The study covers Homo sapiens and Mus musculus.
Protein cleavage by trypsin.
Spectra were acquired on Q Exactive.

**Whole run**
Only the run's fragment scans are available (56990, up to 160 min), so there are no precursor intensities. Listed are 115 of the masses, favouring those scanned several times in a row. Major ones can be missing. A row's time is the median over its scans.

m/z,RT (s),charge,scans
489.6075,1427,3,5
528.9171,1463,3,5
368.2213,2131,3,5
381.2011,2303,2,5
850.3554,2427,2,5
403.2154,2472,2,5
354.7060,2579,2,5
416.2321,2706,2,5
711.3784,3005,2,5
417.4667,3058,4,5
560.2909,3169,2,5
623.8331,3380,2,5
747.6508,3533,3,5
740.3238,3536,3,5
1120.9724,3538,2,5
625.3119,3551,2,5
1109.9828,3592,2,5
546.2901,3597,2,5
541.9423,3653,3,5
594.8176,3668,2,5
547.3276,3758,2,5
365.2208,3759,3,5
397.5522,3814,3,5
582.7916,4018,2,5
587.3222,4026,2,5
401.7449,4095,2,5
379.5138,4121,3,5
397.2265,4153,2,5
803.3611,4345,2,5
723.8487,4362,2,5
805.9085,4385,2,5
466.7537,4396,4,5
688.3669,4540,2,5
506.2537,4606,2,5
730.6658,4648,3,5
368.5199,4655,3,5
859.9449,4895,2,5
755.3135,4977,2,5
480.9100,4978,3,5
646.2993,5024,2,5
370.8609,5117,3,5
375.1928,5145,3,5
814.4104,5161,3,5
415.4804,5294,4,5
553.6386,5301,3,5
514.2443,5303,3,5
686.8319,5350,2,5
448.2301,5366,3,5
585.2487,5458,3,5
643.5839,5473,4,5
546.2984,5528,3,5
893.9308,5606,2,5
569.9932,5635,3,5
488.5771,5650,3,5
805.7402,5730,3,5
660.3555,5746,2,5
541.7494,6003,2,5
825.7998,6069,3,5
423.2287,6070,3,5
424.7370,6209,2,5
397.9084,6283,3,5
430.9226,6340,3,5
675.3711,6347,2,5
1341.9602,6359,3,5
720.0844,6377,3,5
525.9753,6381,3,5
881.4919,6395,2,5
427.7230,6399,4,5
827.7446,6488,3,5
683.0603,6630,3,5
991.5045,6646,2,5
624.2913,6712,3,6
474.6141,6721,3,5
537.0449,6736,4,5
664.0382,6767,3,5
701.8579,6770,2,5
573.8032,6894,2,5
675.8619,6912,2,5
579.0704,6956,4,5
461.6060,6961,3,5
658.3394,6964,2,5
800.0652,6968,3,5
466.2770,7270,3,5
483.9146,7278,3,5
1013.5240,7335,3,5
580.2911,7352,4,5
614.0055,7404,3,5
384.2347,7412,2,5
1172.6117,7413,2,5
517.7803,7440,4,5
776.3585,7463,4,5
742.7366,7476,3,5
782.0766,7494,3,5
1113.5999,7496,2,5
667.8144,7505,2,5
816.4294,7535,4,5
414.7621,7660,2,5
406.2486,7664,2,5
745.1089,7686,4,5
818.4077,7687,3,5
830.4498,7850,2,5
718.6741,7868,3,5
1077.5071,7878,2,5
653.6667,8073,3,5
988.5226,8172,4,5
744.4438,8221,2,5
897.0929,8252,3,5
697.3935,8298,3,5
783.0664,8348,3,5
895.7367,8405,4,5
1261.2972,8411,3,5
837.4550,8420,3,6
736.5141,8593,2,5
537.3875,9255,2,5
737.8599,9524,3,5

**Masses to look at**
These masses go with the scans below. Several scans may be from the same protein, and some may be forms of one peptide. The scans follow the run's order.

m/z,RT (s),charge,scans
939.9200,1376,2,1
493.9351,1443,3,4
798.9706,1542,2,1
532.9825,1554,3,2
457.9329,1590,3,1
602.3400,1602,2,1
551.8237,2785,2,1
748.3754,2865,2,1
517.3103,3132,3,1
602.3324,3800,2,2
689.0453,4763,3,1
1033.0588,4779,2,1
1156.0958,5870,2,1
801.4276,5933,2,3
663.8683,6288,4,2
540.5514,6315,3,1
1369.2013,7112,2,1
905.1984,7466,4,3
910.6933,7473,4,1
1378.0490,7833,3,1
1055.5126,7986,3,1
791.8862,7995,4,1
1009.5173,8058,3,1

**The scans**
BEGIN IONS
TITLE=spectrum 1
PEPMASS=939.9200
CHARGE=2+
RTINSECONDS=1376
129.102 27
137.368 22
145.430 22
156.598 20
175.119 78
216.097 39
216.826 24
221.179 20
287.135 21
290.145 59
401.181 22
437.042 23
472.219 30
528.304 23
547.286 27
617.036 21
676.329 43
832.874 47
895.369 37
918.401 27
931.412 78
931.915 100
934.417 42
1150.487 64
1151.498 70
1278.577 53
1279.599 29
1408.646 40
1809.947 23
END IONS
Assignments:
175.12: y1 +R
290.15: y2 +D
547.29: y4 +KE
676.33: y5 +E
934.42: y7 +EE
1150.49: y9 +TD
1278.58: y10 +K
216.10: b2 +TN
287.14: b3 +A
401.18: b4 +N
472.22: b5 +A
931.41: precursor-NH3++
931.92: precursor-NH3++ isotope
1151.50: y9 isotope
Best match: TNANAEKTDEEEKEDR (confidence 99%)

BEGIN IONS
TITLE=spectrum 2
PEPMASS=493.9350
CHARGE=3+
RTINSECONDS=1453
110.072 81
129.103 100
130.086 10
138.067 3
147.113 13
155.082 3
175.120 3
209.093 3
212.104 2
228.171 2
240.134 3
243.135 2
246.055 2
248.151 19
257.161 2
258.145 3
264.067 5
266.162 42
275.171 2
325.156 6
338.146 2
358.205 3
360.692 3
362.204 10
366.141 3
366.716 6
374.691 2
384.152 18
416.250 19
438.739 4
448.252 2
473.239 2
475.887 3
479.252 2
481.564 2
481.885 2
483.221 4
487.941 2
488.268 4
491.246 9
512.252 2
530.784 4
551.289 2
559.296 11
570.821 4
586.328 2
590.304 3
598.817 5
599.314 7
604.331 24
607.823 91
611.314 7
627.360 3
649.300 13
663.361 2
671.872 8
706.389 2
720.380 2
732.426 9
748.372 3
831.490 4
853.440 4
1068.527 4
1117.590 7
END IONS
Assignments:
147.11: y1 +K
275.17: y2 +Q
362.20: y3 +S
491.25: y4 +E
604.33: y5 +I
732.43: y6 +K
366.72: y6++
831.49: y7 +V
416.25: y7++
530.78: y10++ +GGD
1117.59: y11 +G
559.30: y11++
607.82: y12++ +P
671.87: y13++ +K
448.25: y13+++
266.16: b2 +HK
649.30: b7
325.16: b7++
748.37: b8 +V
374.69: b8++
438.74: b9++ +K
129.10: y1-H2O
130.09: y1-NH3
257.16: y2-H2O
258.15: y2-NH3
473.24: y4-H2O
358.21: y6-NH3++
598.82: y12-H2O++
599.31: y12-NH3++
663.36: y13-NH3++
248.15: b2-H2O
551.29: b11-NH3++
720.38: a8
155.08: PG internal
212.10: PGG internal
228.17: VK internal
243.14: IE internal
384.15: PGGGD internal
483.22: PGGGDV internal
110.07: immonium H
Best match: HKPGGGDVKIESQK (confidence 99%)

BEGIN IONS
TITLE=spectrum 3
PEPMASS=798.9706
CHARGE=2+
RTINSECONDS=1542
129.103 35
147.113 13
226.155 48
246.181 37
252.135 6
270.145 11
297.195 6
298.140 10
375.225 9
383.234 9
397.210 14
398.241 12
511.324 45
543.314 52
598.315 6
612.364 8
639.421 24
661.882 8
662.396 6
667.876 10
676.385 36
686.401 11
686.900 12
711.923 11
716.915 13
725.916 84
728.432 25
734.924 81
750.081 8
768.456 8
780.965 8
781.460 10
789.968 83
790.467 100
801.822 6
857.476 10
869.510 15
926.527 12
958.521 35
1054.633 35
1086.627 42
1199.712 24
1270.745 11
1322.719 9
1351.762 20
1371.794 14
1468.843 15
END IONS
Assignments:
147.11: y1 +K
246.18: y2 +V
375.23: y3 +E
543.31: y5 +PA
728.43: y7 +GK
857.48: y8 +E
958.52: y9 +T
1086.63: y10 +K
1199.71: y11 +I
1270.75: y12 +A
1371.79: y13 +T
686.40: y13++
1468.84: y14 +P
734.92: y14++
226.16: b2 +KP
398.24: b4 +TA
511.32: b5 +I
639.42: b6 +K
869.51: b8 +TE
926.53: b9 +G
1054.63: b10 +K
1351.76: b13 +PAE
676.39: b13++
725.92: b14++ +V
129.10: y1-H2O
667.88: b13-NH3++
716.92: b14-H2O++
789.97: precursor-H2O++
790.47: precursor-NH3++
252.14: PTA-H2O internal
270.15: PTA internal
297.20: KPA internal
298.14: PAE internal
397.21: PAEV internal
686.90: y13++ isotope
Best match: KPTAIKTEGKPAEVK (confidence 99%)

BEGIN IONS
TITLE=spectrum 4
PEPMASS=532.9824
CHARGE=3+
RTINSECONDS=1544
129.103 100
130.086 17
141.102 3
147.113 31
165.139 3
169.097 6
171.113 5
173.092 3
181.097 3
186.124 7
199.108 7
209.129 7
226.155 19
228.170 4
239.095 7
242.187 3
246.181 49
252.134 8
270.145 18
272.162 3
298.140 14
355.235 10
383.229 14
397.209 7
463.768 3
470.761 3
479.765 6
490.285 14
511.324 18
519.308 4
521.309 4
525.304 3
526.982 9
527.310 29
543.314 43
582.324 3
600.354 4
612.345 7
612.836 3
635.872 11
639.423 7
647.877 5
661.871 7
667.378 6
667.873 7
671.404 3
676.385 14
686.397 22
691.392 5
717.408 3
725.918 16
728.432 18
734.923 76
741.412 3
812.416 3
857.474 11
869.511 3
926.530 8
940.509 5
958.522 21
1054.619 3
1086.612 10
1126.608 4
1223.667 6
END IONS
The same neutral mass as scan 3, at another charge and at about the same time. The peaks in common include scan 3's y2, y5, y7, y8, y9, y10, y13++ and y14++.
Assignments:
147.11: y1 +K
246.18: y2 +V
543.31: y5 +PAE
272.16: y5++
671.40: y6 +K
728.43: y7 +G
857.47: y8 +E
958.52: y9 +T
479.77: y9++
1086.61: y10 +K
600.35: y11++ +I
635.87: y12++ +A
686.40: y13++ +T
734.92: y14++ +P
490.29: y14+++
226.16: b2 +KP
511.32: b5 +TAI
639.42: b6 +K
869.51: b8 +TE
926.53: b9 +G
463.77: b9++
1054.62: b10 +K
676.39: b13++ +PAE
725.92: b14++ +V
129.10: y1-H2O
130.09: y1-NH3
228.17: y2-H2O
525.30: y5-H2O
940.51: y9-H2O
470.76: y9-H2O++
209.13: b2-NH3
519.31: b10-NH3++
667.38: b13-H2O++
667.87: b13-NH3++
717.41: b14-NH3++
526.98: precursor-H2O+++
527.31: precursor-NH3+++
141.10: PA-CO internal
169.10: PA internal
171.11: PT-CO internal
173.09: TA internal
181.10: PT-H2O internal
186.12: GK internal
199.11: PT internal
242.19: IK internal
252.13: PTA-H2O internal
270.15: PTA internal
298.14: PAE internal
383.23: PTAI internal
397.21: PAEV internal
Best match: KPTAIKTEGKPAEVK (confidence 99%)

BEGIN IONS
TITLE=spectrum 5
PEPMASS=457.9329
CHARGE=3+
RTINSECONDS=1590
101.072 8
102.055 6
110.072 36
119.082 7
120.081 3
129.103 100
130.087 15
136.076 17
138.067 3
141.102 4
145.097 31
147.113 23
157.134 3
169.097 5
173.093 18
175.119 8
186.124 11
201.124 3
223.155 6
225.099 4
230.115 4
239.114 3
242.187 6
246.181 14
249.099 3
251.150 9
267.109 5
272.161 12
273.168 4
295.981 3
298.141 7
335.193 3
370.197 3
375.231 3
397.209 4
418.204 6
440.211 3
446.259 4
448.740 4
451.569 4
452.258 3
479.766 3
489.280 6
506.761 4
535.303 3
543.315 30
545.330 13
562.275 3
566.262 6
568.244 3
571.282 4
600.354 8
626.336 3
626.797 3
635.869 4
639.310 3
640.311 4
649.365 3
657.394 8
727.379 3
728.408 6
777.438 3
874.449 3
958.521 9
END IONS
Compared with scan 4, the neutral mass is about 225.15 Da lighter. The peaks in common include that scan's y1, y2, y5, y5++, y9, y9++, y11++ and y12++. Moved by the same mass: scan 4's y6 to 446.26 (y4 here).
Assignments:
147.11: y1 +K
246.18: y2 +V
446.26: y4 +AE
543.32: y5 +P
272.16: y5++
958.52: y9
479.77: y9++
600.35: y11++ +IK
635.87: y12++ +A
173.09: b2 +TA
129.10: y1-H2O
130.09: y1-NH3
535.30: y10-NH3++
145.10: a2
452.26: precursor-NH3+++
298.14: PAE internal
397.21: PAEV internal
102.06: immonium E
Best match: TAIKTEGKPAEVK (confidence 99%)

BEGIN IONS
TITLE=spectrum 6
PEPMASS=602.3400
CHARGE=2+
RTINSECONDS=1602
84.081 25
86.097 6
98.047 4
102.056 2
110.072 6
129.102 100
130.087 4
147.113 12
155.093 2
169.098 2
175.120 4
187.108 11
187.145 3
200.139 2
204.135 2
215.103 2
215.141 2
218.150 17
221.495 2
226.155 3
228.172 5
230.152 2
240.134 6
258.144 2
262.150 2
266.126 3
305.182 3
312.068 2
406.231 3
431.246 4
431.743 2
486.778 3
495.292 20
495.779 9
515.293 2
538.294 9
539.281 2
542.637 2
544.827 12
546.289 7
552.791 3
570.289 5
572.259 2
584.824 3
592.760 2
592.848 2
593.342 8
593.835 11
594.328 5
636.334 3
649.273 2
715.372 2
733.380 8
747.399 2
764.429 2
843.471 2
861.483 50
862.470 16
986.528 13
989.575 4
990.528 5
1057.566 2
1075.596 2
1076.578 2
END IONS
Assignments:
147.11: y1 +K
218.15: y2 +A
539.28: y5 +IAD(+21.98)
636.33: y6 +P
764.43: y7 +K
861.48: y8 +P
431.25: y8++
989.58: y9 +K
495.29: y9++
544.83: y10++ +V
215.10: b2 +DV
986.53: b9
1057.57: b10 +A
129.10: y1-H2O
130.09: y1-NH3
200.14: y2-H2O
747.40: y7-NH3
843.47: y8-H2O
486.78: y9-NH3++
187.11: a2
226.16: KP internal
228.17: VK internal
84.08: immonium K-NH3
86.10: immonium L/I
Best match: DVKPKPIADAK + a sodium ion in place of a proton (+21.982 Da) (site open) (confidence 90%)

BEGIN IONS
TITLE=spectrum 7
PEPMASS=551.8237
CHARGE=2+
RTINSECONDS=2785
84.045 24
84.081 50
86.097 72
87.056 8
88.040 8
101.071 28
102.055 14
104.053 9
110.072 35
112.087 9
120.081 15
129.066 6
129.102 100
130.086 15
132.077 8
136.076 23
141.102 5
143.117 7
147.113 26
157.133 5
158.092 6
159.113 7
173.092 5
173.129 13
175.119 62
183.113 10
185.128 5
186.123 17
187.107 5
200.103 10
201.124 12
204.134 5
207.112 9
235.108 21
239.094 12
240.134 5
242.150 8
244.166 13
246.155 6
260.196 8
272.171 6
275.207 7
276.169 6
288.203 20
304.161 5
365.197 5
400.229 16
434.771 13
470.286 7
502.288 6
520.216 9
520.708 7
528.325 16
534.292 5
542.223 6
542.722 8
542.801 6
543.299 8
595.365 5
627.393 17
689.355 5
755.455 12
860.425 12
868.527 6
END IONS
Assignments:
175.12: y1 +R
400.23: y3 +PQ
528.33: y4 +K
627.39: y5 +V
755.46: y6 +Q
868.53: y7 +L
434.77: y7++
470.29: y8++ +A
235.11: b2 +YA
158.09: y1-NH3
207.11: a2
84.05: immonium Q-NH3
84.08: immonium K-NH3
86.10: immonium L/I
101.07: immonium Q
112.09: immonium R-NH3
136.08: immonium Y
Best match: YALQVKPQR (confidence 99%)

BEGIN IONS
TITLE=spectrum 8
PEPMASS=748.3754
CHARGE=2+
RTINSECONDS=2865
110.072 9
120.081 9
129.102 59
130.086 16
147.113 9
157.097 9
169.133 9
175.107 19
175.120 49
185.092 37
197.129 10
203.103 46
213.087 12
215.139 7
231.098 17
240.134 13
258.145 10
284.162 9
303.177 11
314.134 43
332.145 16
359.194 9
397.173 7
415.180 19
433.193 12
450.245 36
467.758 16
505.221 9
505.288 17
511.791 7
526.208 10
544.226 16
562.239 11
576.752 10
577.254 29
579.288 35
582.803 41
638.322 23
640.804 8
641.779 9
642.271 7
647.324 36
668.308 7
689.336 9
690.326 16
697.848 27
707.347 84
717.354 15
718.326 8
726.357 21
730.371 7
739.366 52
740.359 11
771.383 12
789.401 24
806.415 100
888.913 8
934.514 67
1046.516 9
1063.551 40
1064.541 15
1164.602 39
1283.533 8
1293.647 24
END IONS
Assignments:
175.12: y1 +R
303.18: y2 +Q
450.25: y3 +F
579.29: y4 +E
707.35: y5 +Q
806.42: y6 +V
934.51: y7 +K
467.76: y7++
1063.55: y8 +E
1164.60: y9 +T
582.80: y9++
1293.65: y10 +E
647.32: y10++
697.85: y11++ +T
203.10: b2 +TT
332.15: b3 +E
433.19: b4 +T
562.24: b5 +E
690.33: b6 +K
789.40: b7 +V
689.34: y5-H2O
638.32: y10-H2O++
185.09: b2-H2O
314.13: b3-H2O
415.18: b4-H2O
544.23: b5-H2O
771.38: b7-H2O
175.11: a2
739.37: precursor-H2O++
213.09: TE-H2O internal
231.10: TE internal
240.13: EK-H2O internal
258.15: EK internal
359.19: TEK internal
120.08: immonium F
Best match: TTETEKVQEFQR (confidence 99%)

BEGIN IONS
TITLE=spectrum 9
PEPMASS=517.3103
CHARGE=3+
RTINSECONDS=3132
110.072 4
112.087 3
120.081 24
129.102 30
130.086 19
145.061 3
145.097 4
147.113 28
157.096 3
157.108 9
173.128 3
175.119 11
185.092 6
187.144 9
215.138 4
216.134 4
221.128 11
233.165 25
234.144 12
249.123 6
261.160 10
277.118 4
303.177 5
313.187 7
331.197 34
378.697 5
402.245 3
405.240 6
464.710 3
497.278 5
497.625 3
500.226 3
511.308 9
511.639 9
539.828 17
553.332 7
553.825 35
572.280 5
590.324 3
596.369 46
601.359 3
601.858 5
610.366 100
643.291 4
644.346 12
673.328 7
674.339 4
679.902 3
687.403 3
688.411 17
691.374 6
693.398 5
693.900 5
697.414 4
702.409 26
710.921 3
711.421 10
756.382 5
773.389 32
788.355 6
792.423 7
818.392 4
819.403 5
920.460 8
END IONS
Assignments:
147.11: y1 +K
234.14: y2 +S
331.20: y3 +P
697.41: y14++
405.24: b8++
497.28: b10++ +PS
553.83: b11++ +I
610.37: b12++ +L
702.41: b14++ +PS
129.10: y1-H2O
130.09: y1-NH3
216.13: y2-H2O
313.19: y3-H2O
157.10: y3-H2O++
688.41: y14-H2O++
601.36: b12-H2O++
601.86: b12-NH3++
693.40: b14-H2O++
693.90: b14-NH3++
511.31: precursor-H2O+++
511.64: precursor-NH3+++
185.09: PS internal
112.09: immonium R-NH3
Best match: RPAVASARPSILPSK (confidence 99%)

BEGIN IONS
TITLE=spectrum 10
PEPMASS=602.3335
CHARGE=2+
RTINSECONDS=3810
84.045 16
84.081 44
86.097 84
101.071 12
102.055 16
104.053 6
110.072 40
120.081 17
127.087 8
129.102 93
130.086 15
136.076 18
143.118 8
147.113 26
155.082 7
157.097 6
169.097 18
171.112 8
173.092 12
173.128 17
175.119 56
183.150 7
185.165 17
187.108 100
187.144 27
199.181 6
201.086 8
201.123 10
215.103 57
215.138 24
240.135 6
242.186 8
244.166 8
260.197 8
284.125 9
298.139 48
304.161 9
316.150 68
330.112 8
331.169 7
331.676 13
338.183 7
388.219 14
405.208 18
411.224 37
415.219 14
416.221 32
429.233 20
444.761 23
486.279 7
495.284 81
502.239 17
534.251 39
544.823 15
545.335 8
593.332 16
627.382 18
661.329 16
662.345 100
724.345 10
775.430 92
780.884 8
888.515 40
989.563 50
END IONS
Assignments:
175.12: y1 +R
304.16: y2 +E
405.21: y3 +T
534.25: y4 +E
662.35: y5 +K
331.68: y5++
775.43: y6 +L
388.22: y6++
888.52: y7 +L
444.76: y7++
989.56: y8 +T
495.28: y8++
544.82: y9++ +V
215.10: b2 +DV
316.15: b3 +T
429.23: b4 +L
486.28: y8-H2O++
298.14: b3-H2O
411.22: b4-H2O
187.11: a2
593.33: precursor-H2O++
173.13: VT-CO internal
187.14: TL-CO internal
201.12: VT internal
215.14: TL internal
242.19: LK internal
84.05: immonium E-H2O
84.08: immonium K-NH3
86.10: immonium L/I
102.06: immonium E
Best match: DVTLLKETER (confidence 99%)

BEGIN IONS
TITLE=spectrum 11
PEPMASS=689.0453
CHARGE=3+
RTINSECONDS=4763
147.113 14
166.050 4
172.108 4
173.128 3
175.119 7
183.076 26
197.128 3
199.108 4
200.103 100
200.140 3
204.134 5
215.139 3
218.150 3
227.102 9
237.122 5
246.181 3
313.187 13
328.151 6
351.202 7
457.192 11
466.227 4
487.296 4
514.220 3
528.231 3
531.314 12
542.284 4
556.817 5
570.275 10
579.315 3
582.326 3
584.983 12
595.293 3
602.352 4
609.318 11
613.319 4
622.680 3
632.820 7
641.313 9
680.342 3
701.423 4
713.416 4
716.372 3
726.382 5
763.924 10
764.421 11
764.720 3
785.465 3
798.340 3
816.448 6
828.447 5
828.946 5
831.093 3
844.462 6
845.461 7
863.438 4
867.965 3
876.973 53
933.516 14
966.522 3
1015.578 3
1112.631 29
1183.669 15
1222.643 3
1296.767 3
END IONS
Assignments:
147.11: y1 +K
246.18: y2 +V
531.31: y5 +PST
602.35: y6 +A
701.42: y7 +V
816.45: y8 +D
1015.58: y10 +AK
1112.63: y11 +P
556.82: y11++
1183.67: y12 +A
763.92: y15++ +TEI
828.45: y16++ +E
876.97: y17++ +P
584.98: y17+++
933.52: y18++ +L
622.68: y18+++
200.10: b2 +AQ
313.19: b3 +L
867.97: y17-H2O++
183.08: b2-NH3
172.11: a2
199.11: PE-CO internal
200.14: AK internal
227.10: PE internal
328.15: PET internal
457.19: PETE internal
570.28: PETEI internal
582.33: PAKDVA internal
641.31: PETEIA internal
764.42: y15++ isotope
828.95: y16++ isotope
Best match: AQLPETEIAPAKDVAPSTVK (confidence 99%)

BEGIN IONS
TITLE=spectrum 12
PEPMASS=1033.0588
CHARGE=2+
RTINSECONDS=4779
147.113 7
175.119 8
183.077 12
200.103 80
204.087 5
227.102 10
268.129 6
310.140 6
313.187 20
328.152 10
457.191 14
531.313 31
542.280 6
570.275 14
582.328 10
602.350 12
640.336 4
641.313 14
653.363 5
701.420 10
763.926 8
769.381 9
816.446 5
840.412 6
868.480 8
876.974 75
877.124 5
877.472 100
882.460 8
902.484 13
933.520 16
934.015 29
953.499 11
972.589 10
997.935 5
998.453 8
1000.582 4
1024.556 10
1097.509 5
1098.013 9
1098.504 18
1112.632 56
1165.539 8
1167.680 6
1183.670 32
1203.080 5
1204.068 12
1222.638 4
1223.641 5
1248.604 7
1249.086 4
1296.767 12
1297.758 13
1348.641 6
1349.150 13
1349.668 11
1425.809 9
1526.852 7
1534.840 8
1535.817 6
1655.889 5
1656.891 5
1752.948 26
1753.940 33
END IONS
The same neutral mass as scan 11, in a different charge state and at about the same time. Shared peaks include scan 11's y6, y7, y8, y11, y12, y15++, y17++ and y18++.
Assignments:
147.11: y1 +K
531.31: y5
602.35: y6 +A
701.42: y7 +V
816.45: y8 +D
1112.63: y11 +PAK
1183.67: y12 +A
1296.77: y13 +I
1425.81: y14 +E
1526.85: y15 +T
763.93: y15++
1655.89: y16 +E
1752.95: y17 +P
876.97: y17++
933.52: y18++ +L
200.10: b2 +AQ
313.19: b3 +L
640.34: b6 +PET
769.38: b7 +E
882.46: b8 +I
953.50: b9 +A
1534.84: b15
183.08: b2-NH3
1024.56: precursor-NH3++
227.10: PE internal
310.14: PET-H2O internal
328.15: PET internal
457.19: PETE internal
570.28: PETEI internal
582.33: PAKDVA internal
641.31: PETEIA internal
877.47: y17++ isotope
934.02: y18++ isotope
1656.89: y16 isotope
1753.94: y17 isotope
Best match: AQLPETEIAPAKDVAPSTVK (confidence 99%)

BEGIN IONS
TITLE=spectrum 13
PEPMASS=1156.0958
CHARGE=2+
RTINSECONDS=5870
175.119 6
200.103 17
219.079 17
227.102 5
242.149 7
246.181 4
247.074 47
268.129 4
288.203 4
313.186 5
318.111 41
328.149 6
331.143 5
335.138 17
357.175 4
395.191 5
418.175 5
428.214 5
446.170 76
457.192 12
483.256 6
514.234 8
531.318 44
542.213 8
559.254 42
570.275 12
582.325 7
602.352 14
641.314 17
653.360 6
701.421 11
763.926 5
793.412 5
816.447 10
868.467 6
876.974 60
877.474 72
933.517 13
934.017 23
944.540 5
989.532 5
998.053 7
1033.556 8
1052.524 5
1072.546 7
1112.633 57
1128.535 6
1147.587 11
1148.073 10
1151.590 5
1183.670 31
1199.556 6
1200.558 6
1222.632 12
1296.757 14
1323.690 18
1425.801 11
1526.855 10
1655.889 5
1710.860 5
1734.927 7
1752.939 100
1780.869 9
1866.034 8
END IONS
Relative to scan 11, this peptide measures about 246.06 Da heavier. Recurring here: that scan's y6, y7, y8, y11, y12, y15++, y17++ and y18++. Shifted by that mass: scan 11's b2 to 446.17 (b4 here), b3 to 559.25 (b5 here).
Assignments:
246.18: y2 +VK
531.32: y5 +PST
602.35: y6 +A
701.42: y7 +V
816.45: y8 +D
944.54: y9 +K
1112.63: y11 +PA
1183.67: y12 +A
1296.76: y13 +I
1425.80: y14 +E
1526.86: y15 +T
763.93: y15++
1655.89: y16 +E
1752.94: y17 +P
876.97: y17++
1866.03: y18 +L
933.52: y18++
247.07: b2 +DM
318.11: b3 +A
446.17: b4 +Q
559.25: b5 +L
1128.54: b10
1199.56: b11 +A
1780.87: b17
1734.93: y17-H2O
868.47: y17-NH3++
219.08: a2
418.18: a4
1147.59: precursor-NH3++
200.10: AQ internal
227.10: PE internal
242.15: QL internal
313.19: AQL internal
328.15: PET internal
331.14: MAQ internal
357.18: APST internal
457.19: PETE internal
570.28: PETEI internal
582.33: PAKDVA internal
641.31: PETEIA internal
877.47: y17++ isotope
934.02: y18++ isotope
1200.56: b11 isotope
Best match: DMAQLPETEIAPAKDVAPSTVK (confidence 99%)

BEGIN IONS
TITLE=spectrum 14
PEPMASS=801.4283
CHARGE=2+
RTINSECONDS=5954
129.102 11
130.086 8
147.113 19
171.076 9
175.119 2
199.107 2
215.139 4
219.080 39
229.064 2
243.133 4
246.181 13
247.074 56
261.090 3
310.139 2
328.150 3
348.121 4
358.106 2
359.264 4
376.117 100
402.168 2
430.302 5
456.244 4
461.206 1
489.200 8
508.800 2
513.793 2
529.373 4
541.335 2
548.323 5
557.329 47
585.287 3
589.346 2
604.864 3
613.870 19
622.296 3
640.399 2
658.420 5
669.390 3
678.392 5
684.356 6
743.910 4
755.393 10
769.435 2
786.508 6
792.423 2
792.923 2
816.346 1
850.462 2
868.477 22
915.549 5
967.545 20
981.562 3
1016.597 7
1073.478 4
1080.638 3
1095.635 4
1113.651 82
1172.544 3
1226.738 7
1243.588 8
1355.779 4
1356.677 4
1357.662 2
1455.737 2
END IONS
Assignments:
147.11: y1 +K
246.18: y2 +V
359.26: y3 +L
430.30: y4 +A
529.37: y5 +V
786.51: y7 +KE
915.55: y8 +E
1016.60: y9 +T
508.80: y9++
1113.65: y10 +P
557.33: y10++
1226.74: y11 +L
613.87: y11++
1355.78: y12 +E
678.39: y12++
743.91: y13++ +M
247.07: b2 +DM
376.12: b3 +E
489.20: b4 +L
816.35: b7 +PTE
1073.48: b9 +KE
1172.54: b10 +V
1243.59: b11 +A
622.30: b11++
1356.68: b12 +L
1455.74: b13 +V
129.10: y1-H2O
130.09: y1-NH3
640.40: y6-H2O
1095.64: y10-H2O
548.32: y10-H2O++
604.86: y11-H2O++
669.39: y12-H2O++
229.06: b2-H2O
358.11: b3-H2O
219.08: a2
348.12: a3
461.21: a4
792.42: precursor-H2O++
199.11: PT internal
215.14: EL-CO internal
243.13: EL internal
261.09: ME internal
310.14: PTE-H2O internal
328.15: PTE internal
456.24: PTEK internal
585.29: PTEKE internal
684.36: PTEKEV internal
792.92: precursor-H2O++ isotope
Best match: DMELPTEKEVALVK (confidence 99%)

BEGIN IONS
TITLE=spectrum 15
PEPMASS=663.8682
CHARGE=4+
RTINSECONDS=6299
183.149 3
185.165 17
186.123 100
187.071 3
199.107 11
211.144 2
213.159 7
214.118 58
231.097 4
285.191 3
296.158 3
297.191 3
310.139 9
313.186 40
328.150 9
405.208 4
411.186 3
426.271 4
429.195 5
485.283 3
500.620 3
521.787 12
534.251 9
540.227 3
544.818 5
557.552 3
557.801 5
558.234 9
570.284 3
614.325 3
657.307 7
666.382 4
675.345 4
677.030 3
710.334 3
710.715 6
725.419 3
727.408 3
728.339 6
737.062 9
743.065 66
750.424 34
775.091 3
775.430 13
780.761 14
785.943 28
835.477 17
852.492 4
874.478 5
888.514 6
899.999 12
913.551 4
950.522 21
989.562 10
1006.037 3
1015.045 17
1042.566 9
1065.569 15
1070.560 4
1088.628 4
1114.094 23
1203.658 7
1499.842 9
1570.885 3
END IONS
Against scan 10, this peptide measures about 1448.79 Da heavier. The peaks in common include that scan's y3, y4, y6, y7, y8 and y9++.
Assignments:
405.21: y3 +TER
534.25: y4 +E
775.43: y6 +LK
888.51: y7 +L
989.56: y8 +T
1088.63: y9 +V
544.82: y9++
1203.66: y10 +D
666.38: y11++ +K
1499.84: y13 +PA
750.42: y13++
500.62: y13+++
1570.89: y14 +A
785.94: y14++
835.48: y15++ +V
900.00: y16++ +E
950.52: y17++ +T
1015.05: y18++ +E
677.03: y18+++
1065.57: y19++ +T
710.72: y19+++
1114.09: y20++ +P
743.07: y20+++
780.76: y21+++ +L
214.12: b2 +NV
313.19: b3 +V
426.27: b4 +L
1006.04: y18-H2O++
296.16: b3-NH3
186.12: a2
285.19: a3
183.15: LP-CO internal
185.17: VL-CO internal
199.11: PT internal
211.14: LP internal
213.16: VL internal
231.10: TE internal
297.19: PAK internal
310.14: PTE-H2O internal
328.15: PTE internal
429.20: PTET internal
657.31: PTETEV internal
Best match: NVVLPTETEVAPAKDVTLLKETER (confidence 99%)

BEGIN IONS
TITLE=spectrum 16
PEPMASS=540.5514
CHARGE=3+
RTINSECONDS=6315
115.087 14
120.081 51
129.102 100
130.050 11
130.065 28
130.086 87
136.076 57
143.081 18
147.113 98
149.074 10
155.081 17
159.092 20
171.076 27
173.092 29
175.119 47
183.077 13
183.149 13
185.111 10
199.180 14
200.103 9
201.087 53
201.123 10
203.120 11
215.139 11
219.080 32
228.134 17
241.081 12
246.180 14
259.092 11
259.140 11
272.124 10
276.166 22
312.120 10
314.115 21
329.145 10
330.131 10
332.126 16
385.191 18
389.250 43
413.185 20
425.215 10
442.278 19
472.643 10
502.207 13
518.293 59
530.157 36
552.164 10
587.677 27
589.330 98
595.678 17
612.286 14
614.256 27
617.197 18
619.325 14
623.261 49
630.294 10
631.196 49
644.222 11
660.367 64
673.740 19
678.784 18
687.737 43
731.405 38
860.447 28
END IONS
Assignments:
147.11: y1 +K
246.18: y2 +V
623.26: y11++
502.21: y13+++ +MQ
129.10: y1-H2O
130.09: y1-NH3
614.26: y11-H2O++
678.78: y12-NH3++
219.08: a2
Best match: DMQPSMESDMALVK + a calcium ion in place of two protons (+37.947 Da) (site open) (confidence 40%)

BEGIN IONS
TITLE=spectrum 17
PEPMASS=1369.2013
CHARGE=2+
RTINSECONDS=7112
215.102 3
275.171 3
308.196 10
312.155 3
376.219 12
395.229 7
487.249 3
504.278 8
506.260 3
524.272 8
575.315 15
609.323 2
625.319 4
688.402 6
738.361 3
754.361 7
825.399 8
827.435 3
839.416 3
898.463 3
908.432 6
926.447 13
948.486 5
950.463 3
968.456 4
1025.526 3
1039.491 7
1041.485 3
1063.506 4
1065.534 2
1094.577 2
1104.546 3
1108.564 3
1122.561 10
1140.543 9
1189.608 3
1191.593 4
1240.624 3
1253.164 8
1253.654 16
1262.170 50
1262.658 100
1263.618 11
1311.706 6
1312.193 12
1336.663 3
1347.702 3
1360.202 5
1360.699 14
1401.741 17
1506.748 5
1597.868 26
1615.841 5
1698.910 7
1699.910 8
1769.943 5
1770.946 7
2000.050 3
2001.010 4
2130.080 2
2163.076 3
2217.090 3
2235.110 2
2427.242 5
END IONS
Assignments:
275.17: y2 +QK
376.22: y3 +T
504.28: y4 +Q
575.32: y5 +A
688.40: y6 +I
948.49: y8 +ME
1063.51: y9 +D
1191.59: y10 +K
1401.74: y12 +PI
1597.87: y14 +PV
1698.91: y15 +T
1769.94: y16 +A
2000.05: y18 +TE
1108.56: y20++ +SE
1262.17: y23++ +PPL
1311.71: y24++ +V
215.10: b2 +DV
312.16: b3 +P
609.32: b6 +PLS
738.36: b7 +E
839.42: b8 +T
968.46: b9 +E
1039.49: b10 +A
1140.54: b11 +T
1336.66: b13 +PV
1025.53: b19++
2163.08: b20 +I
487.25: y4-NH3
1253.16: y23-H2O++
1253.65: y23-NH3++
950.46: b9-H2O
2217.09: b21-NH3
1360.20: precursor-H2O++
1360.70: precursor-NH3++
308.20: PPL internal
395.23: PPLS internal
524.27: PPLSE internal
625.32: PPLSET internal
1699.91: y15 isotope
1770.95: y16 isotope
Best match: DVPPLSETEATPVPIKDMEIAQTQK (confidence 99%)

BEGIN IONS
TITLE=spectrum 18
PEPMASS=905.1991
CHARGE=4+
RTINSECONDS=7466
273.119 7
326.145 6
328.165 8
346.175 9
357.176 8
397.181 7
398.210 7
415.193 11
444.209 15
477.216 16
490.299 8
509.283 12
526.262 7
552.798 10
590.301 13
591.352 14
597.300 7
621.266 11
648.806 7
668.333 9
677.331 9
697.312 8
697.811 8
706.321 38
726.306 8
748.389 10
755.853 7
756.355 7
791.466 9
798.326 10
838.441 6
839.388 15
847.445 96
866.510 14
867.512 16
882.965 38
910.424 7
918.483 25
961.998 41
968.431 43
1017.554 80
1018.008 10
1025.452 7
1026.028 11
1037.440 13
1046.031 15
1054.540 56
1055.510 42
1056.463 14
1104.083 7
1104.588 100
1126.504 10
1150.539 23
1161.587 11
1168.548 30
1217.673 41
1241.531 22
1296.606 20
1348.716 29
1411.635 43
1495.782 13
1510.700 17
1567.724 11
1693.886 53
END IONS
Assignments:
490.30: y5
591.35: y6 +T
791.47: y8 +TV
1017.55: y10 +PE
509.28: y10++
1104.59: y11 +S
552.80: y11++
1217.67: y12 +I
1348.72: y13 +M
1495.78: y14 +F
748.39: y14++
1693.89: y16 +PT
847.45: y16++
882.97: y17++ +A
918.48: y18++ +A
962.00: y19++ +S
1026.03: y20++ +Q
1054.54: y21++ +G
1104.08: y22++ +V
1161.59: y23++ +D
726.31: b7
839.39: b8 +L
968.43: b9 +E
1168.55: b11 +SL
1296.61: b12 +Q
648.81: b12++
1411.64: b13 +D
706.32: b13++
1510.70: b14 +V
755.85: b14++
1567.72: b15 +G
838.44: y16-H2O++
1046.03: y21-NH3++
1150.54: b11-H2O
697.31: b13-H2O++
697.81: b13-NH3++
273.12: GQS internal
328.17: PTF-H2O internal
346.18: PTF internal
357.18: LQD internal
444.21: SLQD internal
477.22: PTFM internal
590.30: PTFMI internal
677.33: PTFMIS internal
756.36: b14++ isotope
Best match: GISEDSHLESLQDVGQSAAPTFMISPETVTGTGKK (confidence 99%)

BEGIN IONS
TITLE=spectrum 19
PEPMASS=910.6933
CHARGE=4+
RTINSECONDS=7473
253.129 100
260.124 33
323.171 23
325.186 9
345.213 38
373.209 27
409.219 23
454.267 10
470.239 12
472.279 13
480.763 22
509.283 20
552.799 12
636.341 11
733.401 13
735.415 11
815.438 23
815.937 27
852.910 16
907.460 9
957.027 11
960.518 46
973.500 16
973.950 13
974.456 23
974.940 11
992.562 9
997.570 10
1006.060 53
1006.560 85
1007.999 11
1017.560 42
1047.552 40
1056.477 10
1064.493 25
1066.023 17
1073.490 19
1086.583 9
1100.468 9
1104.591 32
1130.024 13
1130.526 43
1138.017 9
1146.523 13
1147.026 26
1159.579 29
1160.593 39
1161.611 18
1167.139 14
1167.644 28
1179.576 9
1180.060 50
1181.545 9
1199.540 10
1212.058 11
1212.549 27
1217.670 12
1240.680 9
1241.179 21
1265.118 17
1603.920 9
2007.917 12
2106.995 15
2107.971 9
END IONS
Assignments:
1017.56: y10
509.28: y10++
1104.59: y11 +S
552.80: y11++
1217.67: y12 +I
1146.52: b22++
1086.58: y11-H2O
1138.02: b22-NH3++
1147.03: b22++ isotope
Best match: GISEDSHLESLQDVGQSAAPTFMISPETVTGTGKK + a sodium ion in place of a proton (+21.982 Da) (site open) (confidence 40%)

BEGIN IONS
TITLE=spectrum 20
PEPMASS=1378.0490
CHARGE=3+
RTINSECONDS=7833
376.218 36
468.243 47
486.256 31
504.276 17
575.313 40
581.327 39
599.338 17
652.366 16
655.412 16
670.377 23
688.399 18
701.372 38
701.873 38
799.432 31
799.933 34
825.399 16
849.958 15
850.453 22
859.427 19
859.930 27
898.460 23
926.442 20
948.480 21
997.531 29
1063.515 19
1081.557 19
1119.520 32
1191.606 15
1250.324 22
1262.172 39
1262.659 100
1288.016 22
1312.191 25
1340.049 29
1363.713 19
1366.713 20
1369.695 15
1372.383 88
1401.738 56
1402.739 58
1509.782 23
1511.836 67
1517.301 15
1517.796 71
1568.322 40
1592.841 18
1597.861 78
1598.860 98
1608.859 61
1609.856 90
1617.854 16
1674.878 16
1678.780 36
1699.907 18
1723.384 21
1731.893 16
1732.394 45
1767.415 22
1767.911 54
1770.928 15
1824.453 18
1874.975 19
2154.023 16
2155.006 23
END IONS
Assignments: no ion series assigned
Best match: no peptide assigned

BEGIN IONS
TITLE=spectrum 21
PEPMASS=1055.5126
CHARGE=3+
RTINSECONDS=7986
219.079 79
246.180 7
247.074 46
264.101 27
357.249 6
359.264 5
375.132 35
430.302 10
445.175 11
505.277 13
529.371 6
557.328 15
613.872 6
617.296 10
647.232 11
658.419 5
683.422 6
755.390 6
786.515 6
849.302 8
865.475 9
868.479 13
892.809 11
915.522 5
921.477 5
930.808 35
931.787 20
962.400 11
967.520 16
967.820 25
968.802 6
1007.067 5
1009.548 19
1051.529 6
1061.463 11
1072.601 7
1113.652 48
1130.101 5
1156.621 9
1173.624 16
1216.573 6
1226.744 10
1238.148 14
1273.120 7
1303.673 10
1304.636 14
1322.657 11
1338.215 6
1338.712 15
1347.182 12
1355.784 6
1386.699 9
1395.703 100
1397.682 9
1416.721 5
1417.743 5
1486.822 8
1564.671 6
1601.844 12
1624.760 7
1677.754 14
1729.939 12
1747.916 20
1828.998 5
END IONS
Against scan 14, the neutral mass is about 1562.67 Da heavier. The peaks in common include that scan's y4, y5, y7, y10, y10++, y11, y11++ and y12.
Assignments:
246.18: y2 +VK
359.26: y3 +L
430.30: y4 +A
529.37: y5 +V
658.42: y6 +E
786.52: y7 +K
1113.65: y10 +PTE
557.33: y10++
1226.74: y11 +L
613.87: y11++
1355.78: y12 +E
1486.82: y13 +M
1601.84: y14 +D
1729.94: y15 +K
865.48: y15++
1829.00: y16 +V
1007.07: y18++ +AL
1072.60: y19++ +M
1130.10: y20++ +D
1173.62: y21++ +S
1238.15: y22++ +E
1303.67: y23++ +M
1347.18: y24++ +S
1395.70: y25++ +P
930.81: y25+++
247.07: b2 +DM
375.13: b3 +Q
1386.70: y25-H2O++
219.08: a2
445.18: PSME internal
647.23: PSMESD internal
Best match: DMQPSMESDMALVKDMELPTEKEVALVK (confidence 99%)

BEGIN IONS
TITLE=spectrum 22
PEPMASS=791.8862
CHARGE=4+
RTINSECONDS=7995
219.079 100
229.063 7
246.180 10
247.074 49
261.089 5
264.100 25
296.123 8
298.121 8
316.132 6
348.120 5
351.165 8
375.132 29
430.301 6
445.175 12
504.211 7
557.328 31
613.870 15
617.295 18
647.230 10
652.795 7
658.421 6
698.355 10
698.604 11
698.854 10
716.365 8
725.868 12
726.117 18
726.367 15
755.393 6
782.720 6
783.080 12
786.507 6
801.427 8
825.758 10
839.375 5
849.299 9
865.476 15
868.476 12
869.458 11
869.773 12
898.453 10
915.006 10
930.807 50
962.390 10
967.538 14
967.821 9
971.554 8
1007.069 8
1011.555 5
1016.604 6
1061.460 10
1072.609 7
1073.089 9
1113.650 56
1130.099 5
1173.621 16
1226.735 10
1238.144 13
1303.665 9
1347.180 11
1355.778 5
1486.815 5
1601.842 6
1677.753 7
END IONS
The same neutral mass as scan 21, in a different charge state and at about the same time. Shared peaks include scan 21's y15++, y18++, y20++, y21++, y22++, y23++, y24++ and y25+++.
Assignments:
246.18: y2 +VK
430.30: y4 +AL
658.42: y6 +EV
786.51: y7 +K
1016.60: y9 +TE
1113.65: y10 +P
557.33: y10++
1226.74: y11 +L
613.87: y11++
1355.78: y12 +E
1486.82: y13 +M
1601.84: y14 +D
801.43: y14++
865.48: y15++ +K
915.01: y16++ +V
971.55: y17++ +L
1007.07: y18++ +A
1130.10: y20++ +DM
1173.62: y21++ +S
1238.14: y22++ +E
825.76: y22+++
1303.67: y23++ +M
869.46: y23+++
1347.18: y24++ +S
898.45: y24+++
930.81: y25+++ +P
698.36: y25++++
247.07: b2 +DM
375.13: b3 +Q
229.06: b2-H2O
219.08: a2
261.09: ME internal
298.12: PSM-H2O internal
316.13: PSM internal
348.12: SME internal
445.18: PSME internal
504.21: KDME internal
647.23: PSMESD internal
698.60: y25++++ isotope
698.85: y25++++ 2nd isotope
Best match: DMQPSMESDMALVKDMELPTEKEVALVK (confidence 99%)

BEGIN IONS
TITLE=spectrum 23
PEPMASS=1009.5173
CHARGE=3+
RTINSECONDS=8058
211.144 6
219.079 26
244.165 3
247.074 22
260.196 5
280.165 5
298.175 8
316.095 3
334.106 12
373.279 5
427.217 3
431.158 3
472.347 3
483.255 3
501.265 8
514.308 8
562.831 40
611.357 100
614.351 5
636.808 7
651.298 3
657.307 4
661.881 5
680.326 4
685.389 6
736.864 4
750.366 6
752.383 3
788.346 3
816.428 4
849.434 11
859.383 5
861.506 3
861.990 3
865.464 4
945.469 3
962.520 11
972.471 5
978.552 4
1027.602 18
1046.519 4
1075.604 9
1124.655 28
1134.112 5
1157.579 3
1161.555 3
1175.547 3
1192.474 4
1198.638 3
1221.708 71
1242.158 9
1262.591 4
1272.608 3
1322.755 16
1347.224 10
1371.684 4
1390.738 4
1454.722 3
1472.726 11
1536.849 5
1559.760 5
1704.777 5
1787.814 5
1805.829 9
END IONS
Assignments:
260.20: y2 +IK
373.28: y3 +L
472.35: y4 +V
1027.60: y9
514.31: y9++
1124.66: y10 +P
562.83: y10++
1221.71: y11 +P
611.36: y11++
1322.76: y12 +T
661.88: y12++
1536.85: y14 +DV
1134.11: y21++
1198.64: y22++ +E
1242.16: y23++ +S
1347.22: y25++ +PL
1390.74: y26++ +S
247.07: b2 +DM
334.11: b3 +S
431.16: b4 +P
1192.47: b11
1704.78: b16
1805.83: b17 +T
316.10: b3-H2O
1787.81: b17-H2O
219.08: a2
211.14: PL internal
280.17: SPL-H2O internal
298.18: SPL internal
427.22: PLSE internal
651.30: PPPETE internal
657.31: PLSETE internal
Best match: DMSPLSETEMALGKDVTPPPETEVVLIK (confidence 99%)

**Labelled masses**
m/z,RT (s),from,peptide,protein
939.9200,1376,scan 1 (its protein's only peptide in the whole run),TNANAEKTDEEEKEDR,DDX19B (rests on one peptide)
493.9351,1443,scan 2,HKPGGGDVKIESQK,MAP4
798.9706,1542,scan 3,KPTAIKTEGKPAEVK,MAP4
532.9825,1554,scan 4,KPTAIKTEGKPAEVK,MAP4
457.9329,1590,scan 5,TAIKTEGKPAEVK,MAP4
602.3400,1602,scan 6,DVKPKPIADAK + a sodium ion in place of a proton (+21.982 Da) (site open),MAP4
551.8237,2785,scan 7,YALQVKPQR,EFL1
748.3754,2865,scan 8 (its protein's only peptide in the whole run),TTETEKVQEFQR,RALBP1 (rests on one peptide)
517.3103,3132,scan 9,RPAVASARPSILPSK,MAP4
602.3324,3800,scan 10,DVTLLKETER,MAP4
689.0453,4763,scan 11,AQLPETEIAPAKDVAPSTVK,MAP4
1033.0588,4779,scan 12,AQLPETEIAPAKDVAPSTVK,MAP4
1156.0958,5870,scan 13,DMAQLPETEIAPAKDVAPSTVK,MAP4
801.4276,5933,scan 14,DMELPTEKEVALVK,MAP4
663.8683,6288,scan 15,NVVLPTETEVAPAKDVTLLKETER,MAP4
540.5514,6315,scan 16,"DMQPSMESDMALVK and a calcium ion in place of two protons (+37.947 Da), position not fixed by the fragments (only a guess)","MAP4, if the peptide is right"
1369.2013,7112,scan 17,DVPPLSETEATPVPIKDMEIAQTQK,MAP4
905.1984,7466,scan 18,GISEDSHLESLQDVGQSAAPTFMISPETVTGTGKK,MAP4
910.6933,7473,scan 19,GISEDSHLESLQDVGQSAAPTFMISPETVTGTGKK with a sodium ion in place of a proton (+21.982 Da); the site is not settled (only a guess),"MAP4, if the peptide is right"
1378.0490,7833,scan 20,unassigned,-
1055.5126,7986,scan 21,DMQPSMESDMALVKDMELPTEKEVALVK,MAP4
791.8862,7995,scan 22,DMQPSMESDMALVKDMELPTEKEVALVK,MAP4
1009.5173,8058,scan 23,DMSPLSETEMALGKDVTPPPETEVVLIK,MAP4

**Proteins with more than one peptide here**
- Scans 2, 3, 4, 5, 6, 9, 10, 11, 12, 13, 14, 15, 17, 18, 21, 22 and 23: 14 peptides of Microtubule-associated protein 4 (MAP4, P27816). These scans cover residues 291-318, 333-356, 477-498, 505-532, 575-634, 755-780, 833-847 and 1047-1060 of its 1152 residues. Scans 16 and 19 may belong here too.